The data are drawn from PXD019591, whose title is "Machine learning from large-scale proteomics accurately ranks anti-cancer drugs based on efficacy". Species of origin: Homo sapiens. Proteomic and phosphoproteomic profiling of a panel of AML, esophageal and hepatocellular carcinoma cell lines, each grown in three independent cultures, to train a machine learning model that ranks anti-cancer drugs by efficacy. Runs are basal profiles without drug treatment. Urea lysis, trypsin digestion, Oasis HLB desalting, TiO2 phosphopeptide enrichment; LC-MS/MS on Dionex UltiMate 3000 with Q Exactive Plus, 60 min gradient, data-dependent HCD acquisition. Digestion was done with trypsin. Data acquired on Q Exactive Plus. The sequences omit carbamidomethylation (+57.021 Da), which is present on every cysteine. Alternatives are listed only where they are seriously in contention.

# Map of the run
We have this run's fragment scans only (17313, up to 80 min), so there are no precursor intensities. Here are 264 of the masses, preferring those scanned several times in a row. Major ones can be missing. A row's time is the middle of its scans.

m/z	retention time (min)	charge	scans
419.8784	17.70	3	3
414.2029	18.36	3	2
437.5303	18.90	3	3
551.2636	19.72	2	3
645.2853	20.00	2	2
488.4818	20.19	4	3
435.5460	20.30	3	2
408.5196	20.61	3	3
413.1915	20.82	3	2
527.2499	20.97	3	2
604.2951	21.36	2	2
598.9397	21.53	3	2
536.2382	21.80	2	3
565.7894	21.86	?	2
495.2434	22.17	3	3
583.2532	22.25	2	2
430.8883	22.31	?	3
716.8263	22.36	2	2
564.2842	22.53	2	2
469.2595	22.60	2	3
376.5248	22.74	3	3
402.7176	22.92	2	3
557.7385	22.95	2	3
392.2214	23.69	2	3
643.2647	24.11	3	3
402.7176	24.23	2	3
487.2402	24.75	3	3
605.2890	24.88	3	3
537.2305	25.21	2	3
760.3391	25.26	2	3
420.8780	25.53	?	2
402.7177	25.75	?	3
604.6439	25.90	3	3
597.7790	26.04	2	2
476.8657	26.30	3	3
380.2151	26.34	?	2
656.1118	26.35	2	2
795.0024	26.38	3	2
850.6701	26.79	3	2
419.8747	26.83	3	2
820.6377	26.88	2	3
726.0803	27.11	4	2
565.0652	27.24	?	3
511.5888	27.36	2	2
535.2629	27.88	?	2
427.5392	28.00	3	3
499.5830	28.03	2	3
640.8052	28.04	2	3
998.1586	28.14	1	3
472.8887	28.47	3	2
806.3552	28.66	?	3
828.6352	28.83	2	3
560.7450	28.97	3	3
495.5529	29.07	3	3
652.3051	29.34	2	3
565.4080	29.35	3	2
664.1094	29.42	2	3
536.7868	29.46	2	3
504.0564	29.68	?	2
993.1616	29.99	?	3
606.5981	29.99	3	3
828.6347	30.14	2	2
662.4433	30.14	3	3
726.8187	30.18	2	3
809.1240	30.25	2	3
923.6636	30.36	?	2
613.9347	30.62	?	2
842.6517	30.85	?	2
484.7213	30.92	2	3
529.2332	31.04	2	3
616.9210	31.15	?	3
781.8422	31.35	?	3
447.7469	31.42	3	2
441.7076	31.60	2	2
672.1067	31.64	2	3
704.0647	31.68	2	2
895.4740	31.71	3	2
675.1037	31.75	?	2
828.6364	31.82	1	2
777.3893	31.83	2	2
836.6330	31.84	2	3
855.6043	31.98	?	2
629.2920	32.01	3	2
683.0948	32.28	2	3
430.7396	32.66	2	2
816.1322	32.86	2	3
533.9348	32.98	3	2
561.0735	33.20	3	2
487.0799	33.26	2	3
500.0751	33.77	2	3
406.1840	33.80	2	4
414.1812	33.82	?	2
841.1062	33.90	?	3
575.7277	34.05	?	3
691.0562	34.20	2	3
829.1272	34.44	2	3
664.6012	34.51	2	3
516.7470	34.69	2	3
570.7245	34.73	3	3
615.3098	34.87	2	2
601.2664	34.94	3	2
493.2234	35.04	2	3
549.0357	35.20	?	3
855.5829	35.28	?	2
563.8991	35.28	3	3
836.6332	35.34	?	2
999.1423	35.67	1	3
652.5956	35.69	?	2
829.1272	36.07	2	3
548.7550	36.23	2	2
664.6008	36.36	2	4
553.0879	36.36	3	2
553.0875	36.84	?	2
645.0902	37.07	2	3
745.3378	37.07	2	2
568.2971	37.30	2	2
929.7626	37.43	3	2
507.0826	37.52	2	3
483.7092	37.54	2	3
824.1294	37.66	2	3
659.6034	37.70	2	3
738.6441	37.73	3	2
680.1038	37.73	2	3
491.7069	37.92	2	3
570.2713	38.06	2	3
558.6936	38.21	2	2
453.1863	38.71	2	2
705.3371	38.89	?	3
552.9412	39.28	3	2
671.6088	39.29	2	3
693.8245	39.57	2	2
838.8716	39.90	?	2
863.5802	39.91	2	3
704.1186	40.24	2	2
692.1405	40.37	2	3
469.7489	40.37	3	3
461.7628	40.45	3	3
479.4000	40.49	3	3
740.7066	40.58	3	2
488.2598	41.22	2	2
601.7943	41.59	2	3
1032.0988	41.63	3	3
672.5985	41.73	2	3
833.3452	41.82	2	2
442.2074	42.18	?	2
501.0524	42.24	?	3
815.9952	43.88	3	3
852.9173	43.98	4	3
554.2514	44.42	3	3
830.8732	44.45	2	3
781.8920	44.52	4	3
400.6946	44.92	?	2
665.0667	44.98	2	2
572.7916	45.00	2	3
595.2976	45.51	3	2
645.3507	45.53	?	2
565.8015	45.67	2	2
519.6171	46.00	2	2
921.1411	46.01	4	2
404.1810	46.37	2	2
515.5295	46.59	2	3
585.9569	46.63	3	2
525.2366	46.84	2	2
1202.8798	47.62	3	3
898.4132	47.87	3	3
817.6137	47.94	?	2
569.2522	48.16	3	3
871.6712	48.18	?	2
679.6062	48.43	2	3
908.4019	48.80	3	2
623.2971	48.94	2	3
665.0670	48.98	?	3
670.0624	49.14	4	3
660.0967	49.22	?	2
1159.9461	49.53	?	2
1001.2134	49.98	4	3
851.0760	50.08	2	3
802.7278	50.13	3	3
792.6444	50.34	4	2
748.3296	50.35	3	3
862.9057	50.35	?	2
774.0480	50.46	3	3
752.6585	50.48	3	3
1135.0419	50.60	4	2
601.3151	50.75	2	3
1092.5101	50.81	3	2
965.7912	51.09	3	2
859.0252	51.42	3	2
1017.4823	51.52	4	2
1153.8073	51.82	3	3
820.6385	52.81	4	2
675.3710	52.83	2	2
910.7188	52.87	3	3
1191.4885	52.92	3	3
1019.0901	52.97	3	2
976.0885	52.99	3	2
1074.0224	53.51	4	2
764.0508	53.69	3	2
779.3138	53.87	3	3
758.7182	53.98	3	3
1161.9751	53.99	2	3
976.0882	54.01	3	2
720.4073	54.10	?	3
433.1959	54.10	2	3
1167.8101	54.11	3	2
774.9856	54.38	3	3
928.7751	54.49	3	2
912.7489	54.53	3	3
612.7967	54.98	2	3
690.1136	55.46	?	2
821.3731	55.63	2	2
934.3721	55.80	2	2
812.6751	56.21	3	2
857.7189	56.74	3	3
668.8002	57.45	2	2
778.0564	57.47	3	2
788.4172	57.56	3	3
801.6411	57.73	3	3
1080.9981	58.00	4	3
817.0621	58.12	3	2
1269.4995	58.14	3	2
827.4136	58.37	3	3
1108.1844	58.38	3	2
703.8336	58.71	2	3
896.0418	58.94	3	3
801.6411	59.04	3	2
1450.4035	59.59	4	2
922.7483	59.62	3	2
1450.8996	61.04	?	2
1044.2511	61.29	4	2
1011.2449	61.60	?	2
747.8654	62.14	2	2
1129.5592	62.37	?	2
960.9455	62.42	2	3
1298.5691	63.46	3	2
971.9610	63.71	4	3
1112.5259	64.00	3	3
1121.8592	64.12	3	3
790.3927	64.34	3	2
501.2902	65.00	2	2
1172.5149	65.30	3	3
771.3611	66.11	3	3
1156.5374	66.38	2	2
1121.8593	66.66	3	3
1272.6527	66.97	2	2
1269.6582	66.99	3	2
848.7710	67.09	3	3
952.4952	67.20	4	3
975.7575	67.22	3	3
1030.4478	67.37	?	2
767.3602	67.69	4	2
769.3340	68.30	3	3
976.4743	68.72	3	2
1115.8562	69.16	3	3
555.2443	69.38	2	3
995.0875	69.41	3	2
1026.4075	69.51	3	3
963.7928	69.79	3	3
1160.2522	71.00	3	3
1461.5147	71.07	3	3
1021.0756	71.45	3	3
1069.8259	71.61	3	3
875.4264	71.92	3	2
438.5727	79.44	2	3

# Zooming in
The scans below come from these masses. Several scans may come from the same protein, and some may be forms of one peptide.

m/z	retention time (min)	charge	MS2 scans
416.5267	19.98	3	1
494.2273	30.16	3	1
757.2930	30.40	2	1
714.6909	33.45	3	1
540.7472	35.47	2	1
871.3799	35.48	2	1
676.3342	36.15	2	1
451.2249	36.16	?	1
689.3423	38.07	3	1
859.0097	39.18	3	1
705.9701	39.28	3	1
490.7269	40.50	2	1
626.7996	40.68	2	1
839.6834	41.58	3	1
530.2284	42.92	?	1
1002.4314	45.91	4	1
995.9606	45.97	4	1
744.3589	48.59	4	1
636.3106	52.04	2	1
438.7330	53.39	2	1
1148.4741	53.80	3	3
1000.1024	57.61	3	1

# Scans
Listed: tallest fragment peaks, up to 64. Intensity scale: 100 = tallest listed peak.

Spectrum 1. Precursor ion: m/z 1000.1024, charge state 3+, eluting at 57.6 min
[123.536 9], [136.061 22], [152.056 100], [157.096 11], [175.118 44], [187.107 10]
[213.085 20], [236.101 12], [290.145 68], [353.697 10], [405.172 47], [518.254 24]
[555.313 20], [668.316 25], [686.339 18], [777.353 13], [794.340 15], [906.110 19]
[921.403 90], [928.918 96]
Rank 1: ETPSSLAVGSDPDVGS[Phospho]LQEQGSCVLDDR [likely, 80%]
Matched peaks: 175.118 = y1, 290.145 = y2, 405.172 = y3, 518.254 = y4, 777.353 = y6, 921.403 = y8, 686.339 = b7, 928.918 = y17-H3PO4^2, 213.085 = b2-H2O, 668.316 = b7-H2O, 157.096 = int(VG), 555.313 = int(PSSLAV)

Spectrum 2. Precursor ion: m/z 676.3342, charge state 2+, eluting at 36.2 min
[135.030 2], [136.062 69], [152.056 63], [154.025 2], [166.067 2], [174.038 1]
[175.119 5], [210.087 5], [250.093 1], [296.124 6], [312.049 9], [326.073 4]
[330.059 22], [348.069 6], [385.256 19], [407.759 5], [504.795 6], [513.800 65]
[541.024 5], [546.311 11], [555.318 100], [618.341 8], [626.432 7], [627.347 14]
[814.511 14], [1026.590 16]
Rank 1: GST[Phospho]PDSTLKPLR [near certain, 98%]
Matched peaks: 175.119 = y1, 385.256 = y3, 626.432 = y5, 814.511 = y7, 407.759 = y7^2, 1026.590 = y9, 513.800 = y9^2, 326.073 = b3, 504.795 = y9-H2O^2, 555.318 = y10-H3PO4^2, 627.347 = p-H3PO4^2

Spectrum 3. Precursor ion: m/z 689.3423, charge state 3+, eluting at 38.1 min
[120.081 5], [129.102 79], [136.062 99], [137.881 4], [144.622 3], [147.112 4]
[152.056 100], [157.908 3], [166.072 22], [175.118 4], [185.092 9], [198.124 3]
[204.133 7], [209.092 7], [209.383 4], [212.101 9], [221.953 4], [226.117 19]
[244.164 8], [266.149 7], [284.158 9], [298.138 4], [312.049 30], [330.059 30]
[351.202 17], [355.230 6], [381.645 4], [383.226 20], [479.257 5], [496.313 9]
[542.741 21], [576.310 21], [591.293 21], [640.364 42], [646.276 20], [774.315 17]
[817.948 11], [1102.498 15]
Rank 1: KNPSVVIKPEACS[Phospho]PQFGK [very likely, 90%]
Matched peaks: 147.112 = y1, 204.133 = y2, 351.202 = y3, 479.257 = y4, 576.310 = y5, 129.102 = y1-H2O, 1102.498 = y10-H3PO4, 226.117 = b2-NH3, 120.081 = imm. F

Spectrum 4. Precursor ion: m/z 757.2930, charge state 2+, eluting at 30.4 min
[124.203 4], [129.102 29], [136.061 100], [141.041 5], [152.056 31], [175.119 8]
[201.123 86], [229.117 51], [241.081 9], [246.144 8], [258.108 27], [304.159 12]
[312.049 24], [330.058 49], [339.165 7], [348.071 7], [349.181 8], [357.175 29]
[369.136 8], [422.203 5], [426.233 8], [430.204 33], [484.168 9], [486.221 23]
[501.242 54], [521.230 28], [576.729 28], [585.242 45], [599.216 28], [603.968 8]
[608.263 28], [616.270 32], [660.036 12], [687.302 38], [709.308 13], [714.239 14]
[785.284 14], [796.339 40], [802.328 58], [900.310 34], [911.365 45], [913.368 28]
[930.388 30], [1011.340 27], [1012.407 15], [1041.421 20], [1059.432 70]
Rank 1: DLQEQDADAGS[Phospho]ER [near certain, 99%]
Matched peaks: 175.119 = y1, 304.159 = y2, 599.216 = y5, 714.239 = y6, 785.284 = y7, 900.310 = y8, 229.117 = b2, 357.175 = b3, 486.221 = b4, 430.204 = y4-H3PO4, 501.242 = y5-H3PO4, 616.270 = y6-H3PO4, 687.302 = y7-H3PO4, 802.328 = y8-H3PO4, 930.388 = y9-H3PO4, 1011.340 = y9-NH3, 1059.432 = y10-H3PO4, 339.165 = b3-H2O, 201.123 = a2, 258.108 = int(QE)

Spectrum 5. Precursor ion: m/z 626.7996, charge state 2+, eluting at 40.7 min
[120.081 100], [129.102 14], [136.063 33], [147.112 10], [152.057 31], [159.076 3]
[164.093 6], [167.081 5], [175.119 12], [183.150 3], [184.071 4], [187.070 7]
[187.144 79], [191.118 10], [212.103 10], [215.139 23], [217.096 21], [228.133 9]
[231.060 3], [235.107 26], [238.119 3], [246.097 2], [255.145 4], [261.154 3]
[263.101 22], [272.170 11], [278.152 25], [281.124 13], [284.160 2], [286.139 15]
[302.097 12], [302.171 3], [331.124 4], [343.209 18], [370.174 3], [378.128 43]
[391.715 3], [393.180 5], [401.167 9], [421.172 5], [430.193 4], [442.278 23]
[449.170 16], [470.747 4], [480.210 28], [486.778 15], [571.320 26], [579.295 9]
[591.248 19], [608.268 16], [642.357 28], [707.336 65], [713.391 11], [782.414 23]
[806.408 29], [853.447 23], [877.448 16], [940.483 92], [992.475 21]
Rank 1: TLSAS[Phospho]AAEVAPR [near certain, 99%]
Matched peaks: 175.119 = y1, 272.170 = y2, 343.209 = y3, 442.278 = y4, 571.320 = y5, 642.357 = y6, 713.391 = y7, 215.139 = b2, 302.171 = b3, 255.145 = y2-NH3, 782.414 = y8-H3PO4, 391.715 = y8-H3PO4^2, 853.447 = y9-H3PO4, 940.483 = y10-H3PO4, 470.747 = y10-H3PO4^2, 284.160 = b3-H2O, 187.144 = a2

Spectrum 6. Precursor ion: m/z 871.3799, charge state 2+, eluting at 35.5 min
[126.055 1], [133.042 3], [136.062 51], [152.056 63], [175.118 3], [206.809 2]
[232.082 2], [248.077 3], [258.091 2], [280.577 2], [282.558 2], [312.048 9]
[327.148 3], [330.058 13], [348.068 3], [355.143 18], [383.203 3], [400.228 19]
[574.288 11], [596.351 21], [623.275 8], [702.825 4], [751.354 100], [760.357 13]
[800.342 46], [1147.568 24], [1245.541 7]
Rank 1: AAPPCPPCQS[Phospho]PVPQR [very likely, 90%]
Matched peaks: 175.118 = y1, 400.228 = y3, 596.351 = y5, 1245.541 = y10, 623.275 = y10^2, 800.342 = y13^2, 383.203 = y3-NH3, 1147.568 = y10-H3PO4, 574.288 = y10-H3PO4^2, 702.825 = y12-H3PO4^2, 751.354 = y13-H3PO4^2, 258.091 = int(PC), 355.143 = int(PPC), 133.042 = imm. C(cam)

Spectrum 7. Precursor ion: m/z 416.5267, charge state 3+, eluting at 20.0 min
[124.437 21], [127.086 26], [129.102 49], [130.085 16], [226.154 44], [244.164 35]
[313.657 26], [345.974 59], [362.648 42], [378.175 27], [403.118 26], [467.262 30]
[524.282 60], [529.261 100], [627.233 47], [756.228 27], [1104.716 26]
Rank 1: KPGPSGPSES[Phospho]PK [very likely, 85%]
Matched peaks: 244.164 = y2, 627.233 = y5, 362.648 = y6^2, 226.154 = b2, 467.262 = b5, 524.282 = b6, 129.102 = y1-H2O, 130.085 = y1-NH3, 529.261 = y5-H3PO4, 313.657 = y6-H3PO4^2

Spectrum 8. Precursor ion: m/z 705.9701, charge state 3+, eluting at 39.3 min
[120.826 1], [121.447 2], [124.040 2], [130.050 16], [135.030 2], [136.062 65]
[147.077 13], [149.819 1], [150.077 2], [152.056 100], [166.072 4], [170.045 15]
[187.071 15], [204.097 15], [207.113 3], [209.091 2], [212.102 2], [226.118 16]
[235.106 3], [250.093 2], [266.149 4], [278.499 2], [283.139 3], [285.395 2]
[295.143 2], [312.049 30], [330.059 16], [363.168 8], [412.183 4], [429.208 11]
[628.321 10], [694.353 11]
Rank 1: YAQTS[Phospho]PQGM[Oxidation]PQHPPAPQGQ [likely, 80%]; YAQT[Phospho]SPQGM[Oxidation]PQHPPAPQGQ [long shot, 10%]
The peaks do not settle the modification site.
Matched peaks for the leading candidate: 147.077 = y1, 204.097 = y2, 429.208 = y4, 694.353 = y7, 235.106 = b2, 363.168 = b3, 130.050 = y1-NH3, 187.071 = y2-NH3, 412.183 = y4-NH3, 207.113 = a2, 266.149 = int(PPA), 283.139 = int(PQG), 628.321 = int(PQHPPA)

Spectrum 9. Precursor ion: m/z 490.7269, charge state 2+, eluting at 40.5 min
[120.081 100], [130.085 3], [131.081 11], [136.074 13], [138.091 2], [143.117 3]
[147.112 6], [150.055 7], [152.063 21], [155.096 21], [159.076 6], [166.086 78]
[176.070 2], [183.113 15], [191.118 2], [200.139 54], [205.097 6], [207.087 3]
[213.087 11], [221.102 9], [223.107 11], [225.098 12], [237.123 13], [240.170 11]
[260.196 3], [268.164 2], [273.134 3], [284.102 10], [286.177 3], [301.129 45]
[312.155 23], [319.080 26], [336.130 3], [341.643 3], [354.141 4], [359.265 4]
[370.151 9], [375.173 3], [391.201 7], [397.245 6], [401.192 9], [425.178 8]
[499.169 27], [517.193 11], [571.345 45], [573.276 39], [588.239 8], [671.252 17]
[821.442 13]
Rank 1: none found

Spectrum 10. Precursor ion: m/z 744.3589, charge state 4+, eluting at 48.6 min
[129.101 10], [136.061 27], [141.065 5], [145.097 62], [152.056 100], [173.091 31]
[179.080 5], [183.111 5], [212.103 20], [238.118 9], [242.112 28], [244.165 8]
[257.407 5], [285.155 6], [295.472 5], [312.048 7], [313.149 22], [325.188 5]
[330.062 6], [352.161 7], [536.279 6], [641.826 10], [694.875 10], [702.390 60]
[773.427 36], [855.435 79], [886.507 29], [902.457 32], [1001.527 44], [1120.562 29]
Rank 1: TAS[Phospho]APNLAETEKETAEHLDLAGASSRPK [very likely, 85%]
Matched peaks: 244.165 = y2, 702.390 = y7, 773.427 = y8, 886.507 = y9, 1001.527 = y10, 1120.562 = y21^2, 855.435 = y24^3, 173.091 = b2, 129.101 = y1-H2O, 242.112 = b3-H3PO4, 313.149 = b4-H3PO4, 145.097 = a2, 212.103 = int(PN), 325.188 = int(PNL)

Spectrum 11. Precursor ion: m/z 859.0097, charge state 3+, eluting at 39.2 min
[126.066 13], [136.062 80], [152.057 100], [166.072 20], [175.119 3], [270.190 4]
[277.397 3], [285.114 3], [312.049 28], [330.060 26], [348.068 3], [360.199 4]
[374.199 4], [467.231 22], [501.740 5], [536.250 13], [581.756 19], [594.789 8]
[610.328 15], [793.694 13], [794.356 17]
Rank 1: RLPQDHADS[Phospho]CVVS[Phospho]SDDEELSR [long shot, 35%]; RLPQDHADS[Phospho]CVVSS[Phospho]DDEELSR [long shot, 25%]; RLPQDHADS[Phospho]CVVSSDDEELS[Phospho]R [long shot, 25%]
The peaks do not settle the modification site.
Matched peaks for the leading candidate: 175.119 = y1, 270.190 = b2, 610.328 = b5, 374.199 = b6^2, 467.231 = b8^2, 501.740 = b9-H3PO4^2, 581.756 = b10-H3PO4^2

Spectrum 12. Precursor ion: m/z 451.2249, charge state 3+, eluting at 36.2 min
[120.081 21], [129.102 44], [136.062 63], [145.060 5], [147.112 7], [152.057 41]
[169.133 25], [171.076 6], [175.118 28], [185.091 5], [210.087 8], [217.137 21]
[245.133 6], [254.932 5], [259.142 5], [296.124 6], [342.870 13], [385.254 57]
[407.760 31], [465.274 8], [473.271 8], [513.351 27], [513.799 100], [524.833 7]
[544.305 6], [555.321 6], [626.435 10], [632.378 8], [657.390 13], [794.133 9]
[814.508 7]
Same neutral mass as scan 2, in a different charge state and at about the same time. The peaks in common include that scan's y1, y3, y5, y7, y7^2 and y9^2.
Rank 1: GST[Phospho]PDSTLKPLR [very likely, 95%]
Matched peaks: 175.118 = y1, 385.254 = y3, 513.351 = y4, 626.435 = y5, 814.508 = y7, 407.760 = y7^2, 465.274 = y8^2, 513.799 = y9^2, 342.870 = y9^3, 145.060 = b2, 555.321 = y10-H3PO4^2

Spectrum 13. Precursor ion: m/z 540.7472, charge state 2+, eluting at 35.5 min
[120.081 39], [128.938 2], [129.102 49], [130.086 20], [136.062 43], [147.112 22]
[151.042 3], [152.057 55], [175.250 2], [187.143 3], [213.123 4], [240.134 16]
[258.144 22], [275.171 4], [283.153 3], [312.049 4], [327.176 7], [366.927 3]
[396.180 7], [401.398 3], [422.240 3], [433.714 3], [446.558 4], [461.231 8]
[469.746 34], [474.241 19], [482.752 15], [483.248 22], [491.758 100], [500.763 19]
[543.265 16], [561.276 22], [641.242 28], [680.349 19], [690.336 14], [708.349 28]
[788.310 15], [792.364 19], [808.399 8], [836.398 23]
Rank 1: RTS[Phospho]FSFQK [very likely, 90%]
Matched peaks: 147.112 = y1, 275.171 = y2, 422.240 = y3, 129.102 = y1-H2O, 130.086 = y1-NH3, 258.144 = y2-NH3, 327.176 = b3-H3PO4, 474.241 = b4-H3PO4, 561.276 = b5-H3PO4, 641.242 = b5-H2O, 708.349 = b6-H3PO4, 788.310 = b6-H2O, 836.398 = b7-H3PO4, 491.758 = p-H3PO4^2, 120.081 = imm. F

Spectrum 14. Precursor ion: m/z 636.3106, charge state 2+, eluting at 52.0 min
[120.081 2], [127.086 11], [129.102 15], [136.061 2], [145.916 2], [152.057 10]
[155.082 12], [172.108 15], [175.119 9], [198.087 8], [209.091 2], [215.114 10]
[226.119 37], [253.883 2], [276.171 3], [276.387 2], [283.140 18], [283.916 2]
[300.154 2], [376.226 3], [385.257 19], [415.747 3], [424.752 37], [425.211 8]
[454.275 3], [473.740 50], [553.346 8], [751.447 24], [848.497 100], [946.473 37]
Rank 1: not identified

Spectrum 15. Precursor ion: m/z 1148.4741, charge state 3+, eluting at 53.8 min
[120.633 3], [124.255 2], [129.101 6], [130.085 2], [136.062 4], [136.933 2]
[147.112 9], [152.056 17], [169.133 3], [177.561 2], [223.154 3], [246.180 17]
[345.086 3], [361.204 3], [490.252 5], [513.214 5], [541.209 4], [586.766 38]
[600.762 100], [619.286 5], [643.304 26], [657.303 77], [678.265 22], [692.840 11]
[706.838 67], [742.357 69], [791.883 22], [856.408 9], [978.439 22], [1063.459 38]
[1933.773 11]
Rank 1: unassigned

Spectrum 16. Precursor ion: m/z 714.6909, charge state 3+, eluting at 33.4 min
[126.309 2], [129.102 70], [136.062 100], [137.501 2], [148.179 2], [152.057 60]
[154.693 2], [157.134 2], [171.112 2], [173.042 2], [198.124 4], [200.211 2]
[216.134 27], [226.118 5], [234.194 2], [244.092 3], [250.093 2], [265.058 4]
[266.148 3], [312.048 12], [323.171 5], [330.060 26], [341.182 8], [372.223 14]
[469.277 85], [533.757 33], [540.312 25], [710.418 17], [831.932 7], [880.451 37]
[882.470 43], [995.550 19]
Rank 1: SKPS[Phospho]PQKDQALGDGIAPPQK [likely, 75%]; S[Phospho]KPSPQKDQALGDGIAPPQK [long shot, 10%]
The peaks do not settle the modification site.
Matched peaks for the leading candidate: 372.223 = y3, 469.277 = y4, 540.312 = y5, 710.418 = y7, 882.470 = y9, 995.550 = y10, 216.134 = b2, 129.102 = y1-H2O, 198.124 = b2-H2O, 266.148 = int(APP), 323.171 = int(PPQ)

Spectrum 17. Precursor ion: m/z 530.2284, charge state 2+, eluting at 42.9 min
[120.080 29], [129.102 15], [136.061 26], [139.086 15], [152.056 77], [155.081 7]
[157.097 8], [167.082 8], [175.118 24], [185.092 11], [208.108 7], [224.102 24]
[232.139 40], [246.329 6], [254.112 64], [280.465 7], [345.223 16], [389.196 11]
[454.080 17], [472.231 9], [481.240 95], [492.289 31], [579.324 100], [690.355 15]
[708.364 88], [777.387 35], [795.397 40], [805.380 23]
Rank 1: S[Phospho]PSESFIGR [likely, 75%]; SPS[Phospho]ESFIGR [long shot, 25%]
The peaks do not settle the modification site.
Matched peaks for the leading candidate: 175.118 = y1, 232.139 = y2, 345.223 = y3, 492.289 = y4, 579.324 = y5, 708.364 = y6, 795.397 = y7, 690.355 = y6-H2O, 777.387 = y7-H2O, 389.196 = y7-H2O^2, 167.082 = b2-H3PO4, 254.112 = b3-H3PO4, 481.240 = p-H3PO4^2, 157.097 = int(PS-CO), 185.092 = int(PS), 120.080 = imm. F

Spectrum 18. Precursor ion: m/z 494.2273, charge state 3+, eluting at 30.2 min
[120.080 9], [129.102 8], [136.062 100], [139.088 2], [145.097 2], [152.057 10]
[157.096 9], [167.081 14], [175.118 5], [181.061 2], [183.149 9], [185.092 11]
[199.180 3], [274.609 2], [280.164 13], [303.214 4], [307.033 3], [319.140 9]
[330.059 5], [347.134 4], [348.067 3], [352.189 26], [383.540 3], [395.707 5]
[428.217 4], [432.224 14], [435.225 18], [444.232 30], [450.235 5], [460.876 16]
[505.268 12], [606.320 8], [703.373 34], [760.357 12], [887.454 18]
Rank 1: ESS[Phospho]PIPSPTSDRK [likely, 80%]; ES[Phospho]SPIPSPTSDRK [long shot, 20%]
The peaks do not settle the modification site.
Matched peaks for the leading candidate: 303.214 = y2, 505.268 = y4, 606.320 = y5, 703.373 = y6, 352.189 = y6^2, 395.707 = y7^2, 887.454 = y8, 444.232 = y8^2, 129.102 = y1-H2O, 435.225 = y8-H2O^2

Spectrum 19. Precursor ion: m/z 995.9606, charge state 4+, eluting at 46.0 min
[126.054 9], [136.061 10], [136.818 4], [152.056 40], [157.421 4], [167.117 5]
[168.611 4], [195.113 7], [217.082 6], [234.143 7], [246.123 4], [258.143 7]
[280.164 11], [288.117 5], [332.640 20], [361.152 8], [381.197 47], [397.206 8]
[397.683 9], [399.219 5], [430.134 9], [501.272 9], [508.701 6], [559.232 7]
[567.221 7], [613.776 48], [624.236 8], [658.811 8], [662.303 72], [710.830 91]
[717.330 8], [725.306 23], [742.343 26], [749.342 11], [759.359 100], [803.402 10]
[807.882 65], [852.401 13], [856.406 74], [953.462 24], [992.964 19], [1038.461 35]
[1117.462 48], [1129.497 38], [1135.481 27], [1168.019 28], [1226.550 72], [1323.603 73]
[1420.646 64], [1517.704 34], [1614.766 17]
Rank 1: SEATAGRS[Phospho]PPTPTVTLGPDCPPPPPPPPPNNNNNNNSK [likely, 75%]; SEAT[Phospho]AGRSPPTPTVTLGPDCPPPPPPPPPNNNNNNNSK [long shot, 10%]
The peaks do not settle the modification site.
Matched peaks for the leading candidate: 234.143 = y2, 1129.497 = y10, 1226.550 = y11, 613.776 = y11^2, 1323.603 = y12, 662.303 = y12^2, 1420.646 = y13, 710.830 = y13^2, 1517.704 = y14, 759.359 = y14^2, 1614.766 = y15, 807.882 = y15^2, 856.406 = y16^2, 953.462 = y18^2, 1168.019 = y22^2, 217.082 = b2, 288.117 = b3, 1135.481 = b11, 852.401 = b17^2, 1038.461 = b20^2, 742.343 = b8-H3PO4, 1117.462 = b11-H2O, 559.232 = b11-H2O^2, 803.402 = b17-H3PO4^2, 167.117 = int(PP-CO), 195.113 = int(PP), 397.206 = int(PTPT), 430.134 = int(GPDC), 567.221 = int(PDCPP)

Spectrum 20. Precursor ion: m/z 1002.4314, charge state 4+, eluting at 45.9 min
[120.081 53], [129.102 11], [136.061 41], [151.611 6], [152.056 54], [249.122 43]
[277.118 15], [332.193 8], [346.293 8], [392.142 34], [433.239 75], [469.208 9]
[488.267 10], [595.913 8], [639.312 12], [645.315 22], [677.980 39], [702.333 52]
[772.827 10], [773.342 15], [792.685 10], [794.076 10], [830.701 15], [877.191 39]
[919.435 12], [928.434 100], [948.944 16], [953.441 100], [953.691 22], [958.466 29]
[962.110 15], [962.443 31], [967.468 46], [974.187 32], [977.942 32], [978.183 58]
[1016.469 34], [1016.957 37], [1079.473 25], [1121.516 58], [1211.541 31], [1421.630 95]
Rank 1: FEDYLREPAQGDLGCGS[Phospho]PPHRPPAPSS[Phospho]PEGPDTGQK [likely, 75%]; FEDYLREPAQGDLGCGS[Phospho]PPHRPPAPS[Phospho]SPEGPDTGQK [long shot, 15%]
The peaks do not settle the modification site.
Matched peaks for the leading candidate: 332.193 = y3, 433.239 = y4, 645.315 = y6, 702.333 = y7, 928.434 = y9, 772.827 = y15^2, 1016.469 = y19^2, 677.980 = y19^3, 277.118 = b2, 392.142 = b3, 953.441 = b7, 1121.516 = b9, 1421.630 = b12, 129.102 = y1-H2O, 967.468 = y19-H3PO4^2, 1079.473 = y21-H3PO4^2, 249.122 = a2, 977.942 = p-H3PO4^4, 120.081 = imm. F

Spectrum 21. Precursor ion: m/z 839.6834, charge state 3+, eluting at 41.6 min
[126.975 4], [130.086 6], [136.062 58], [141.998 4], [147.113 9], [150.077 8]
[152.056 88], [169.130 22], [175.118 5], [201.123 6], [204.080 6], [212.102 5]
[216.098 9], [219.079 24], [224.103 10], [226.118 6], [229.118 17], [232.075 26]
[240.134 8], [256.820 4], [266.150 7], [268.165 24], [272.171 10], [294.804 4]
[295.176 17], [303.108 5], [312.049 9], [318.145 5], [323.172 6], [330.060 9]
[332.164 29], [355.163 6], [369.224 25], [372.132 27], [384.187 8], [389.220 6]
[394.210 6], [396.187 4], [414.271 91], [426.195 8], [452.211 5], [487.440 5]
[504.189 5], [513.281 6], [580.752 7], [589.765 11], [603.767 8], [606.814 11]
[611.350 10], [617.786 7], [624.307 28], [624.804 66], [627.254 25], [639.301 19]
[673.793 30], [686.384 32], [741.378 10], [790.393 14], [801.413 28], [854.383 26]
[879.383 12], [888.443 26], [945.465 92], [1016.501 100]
Rank 1: ACAS[Phospho]PSAQVEGS[Phospho]PVAGSDGSQPAVK [very likely, 90%]; ACASPS[Phospho]AQVEGS[Phospho]PVAGSDGSQPAVK [long shot, 10%]
The peaks do not settle the modification site.
Matched peaks for the leading candidate: 147.113 = y1, 414.271 = y4, 686.384 = y7, 801.413 = y8, 888.443 = y9, 945.465 = y10, 1016.501 = y11, 606.814 = y13^2, 232.075 = b2, 130.086 = y1-NH3, 611.350 = y6-H2O, 372.132 = b4-H3PO4, 627.254 = b7-H3PO4, 854.383 = b9-H3PO4, 204.080 = a2, 201.123 = int(VE-CO), 216.098 = int(SQ), 226.118 = int(QP), 229.118 = int(VE), 268.165 = int(PVA), 384.187 = int(PSAQ)

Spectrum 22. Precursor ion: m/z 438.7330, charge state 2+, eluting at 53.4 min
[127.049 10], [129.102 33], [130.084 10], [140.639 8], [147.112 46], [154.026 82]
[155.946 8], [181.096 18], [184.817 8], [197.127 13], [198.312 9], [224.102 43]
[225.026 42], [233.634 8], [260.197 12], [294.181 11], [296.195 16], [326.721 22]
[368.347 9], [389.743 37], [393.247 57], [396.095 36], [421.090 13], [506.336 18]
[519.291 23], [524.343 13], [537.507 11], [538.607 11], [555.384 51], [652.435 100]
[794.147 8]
Rank 1: PVPVGVT[Phospho]K [very likely, 95%]
Matched peaks: 147.112 = y1, 197.127 = b2, 294.181 = b3, 393.247 = b4, 129.102 = y1-H2O, 130.084 = y1-NH3, 389.743 = p-H3PO4^2, 296.195 = int(VPV)

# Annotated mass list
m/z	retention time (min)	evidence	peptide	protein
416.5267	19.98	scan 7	KPGPSGPSES[Phospho]PK	CHAMP1
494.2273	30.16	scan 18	ESS[Phospho]PIPSPTSDRK (site uncertain)	SPTBN1
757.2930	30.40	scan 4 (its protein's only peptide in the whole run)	DLQEQDADAGS[Phospho]ER	DHX57 (rests on one peptide)
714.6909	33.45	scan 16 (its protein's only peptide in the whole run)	SKPS[Phospho]PQKDQALGDGIAPPQK (site uncertain)	USP42 (rests on one peptide)
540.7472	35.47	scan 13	RTS[Phospho]FSFQK	-
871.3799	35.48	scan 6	AAPPCPPCQS[Phospho]PVPQR	TBKBP1
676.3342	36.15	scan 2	GST[Phospho]PDSTLKPLR	ZNF423
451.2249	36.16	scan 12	GST[Phospho]PDSTLKPLR	ZNF423
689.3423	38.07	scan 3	KNPSVVIKPEACS[Phospho]PQFGK	ATRIP
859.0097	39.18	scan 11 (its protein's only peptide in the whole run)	RLPQDHADS[Phospho]CVVS[Phospho]SDDEELSR (site uncertain)	RNF4 (rests on one peptide)
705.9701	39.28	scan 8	YAQTS[Phospho]PQGM[Oxidation]PQHPPAPQGQ (site uncertain)	FUBP1
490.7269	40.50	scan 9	no label	-
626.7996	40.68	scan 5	TLSAS[Phospho]AAEVAPR	PTPN21
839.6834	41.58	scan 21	ACAS[Phospho]PSAQVEGS[Phospho]PVAGSDGSQPAVK (site uncertain)	LRWD1
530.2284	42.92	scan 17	S[Phospho]PSESFIGR (site uncertain)	PRKD1
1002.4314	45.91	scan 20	FEDYLREPAQGDLGCGS[Phospho]PPHRPPAPSS[Phospho]PEGPDTGQK (site uncertain)	OXR1
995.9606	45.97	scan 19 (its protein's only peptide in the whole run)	SEATAGRS[Phospho]PPTPTVTLGPDCPPPPPPPPPNNNNNNNSK (site uncertain)	PEG10 (rests on one peptide)
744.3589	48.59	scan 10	TAS[Phospho]APNLAETEKETAEHLDLAGASSRPK	PPFIBP1
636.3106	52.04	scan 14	no label	-
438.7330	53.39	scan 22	PVPVGVT[Phospho]K	DHX9
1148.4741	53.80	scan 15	no label	-
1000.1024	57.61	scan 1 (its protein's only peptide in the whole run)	ETPSSLAVGSDPDVGS[Phospho]LQEQGSCVLDDR (uncertain)	PASK, if the peptide is right (rests on one peptide)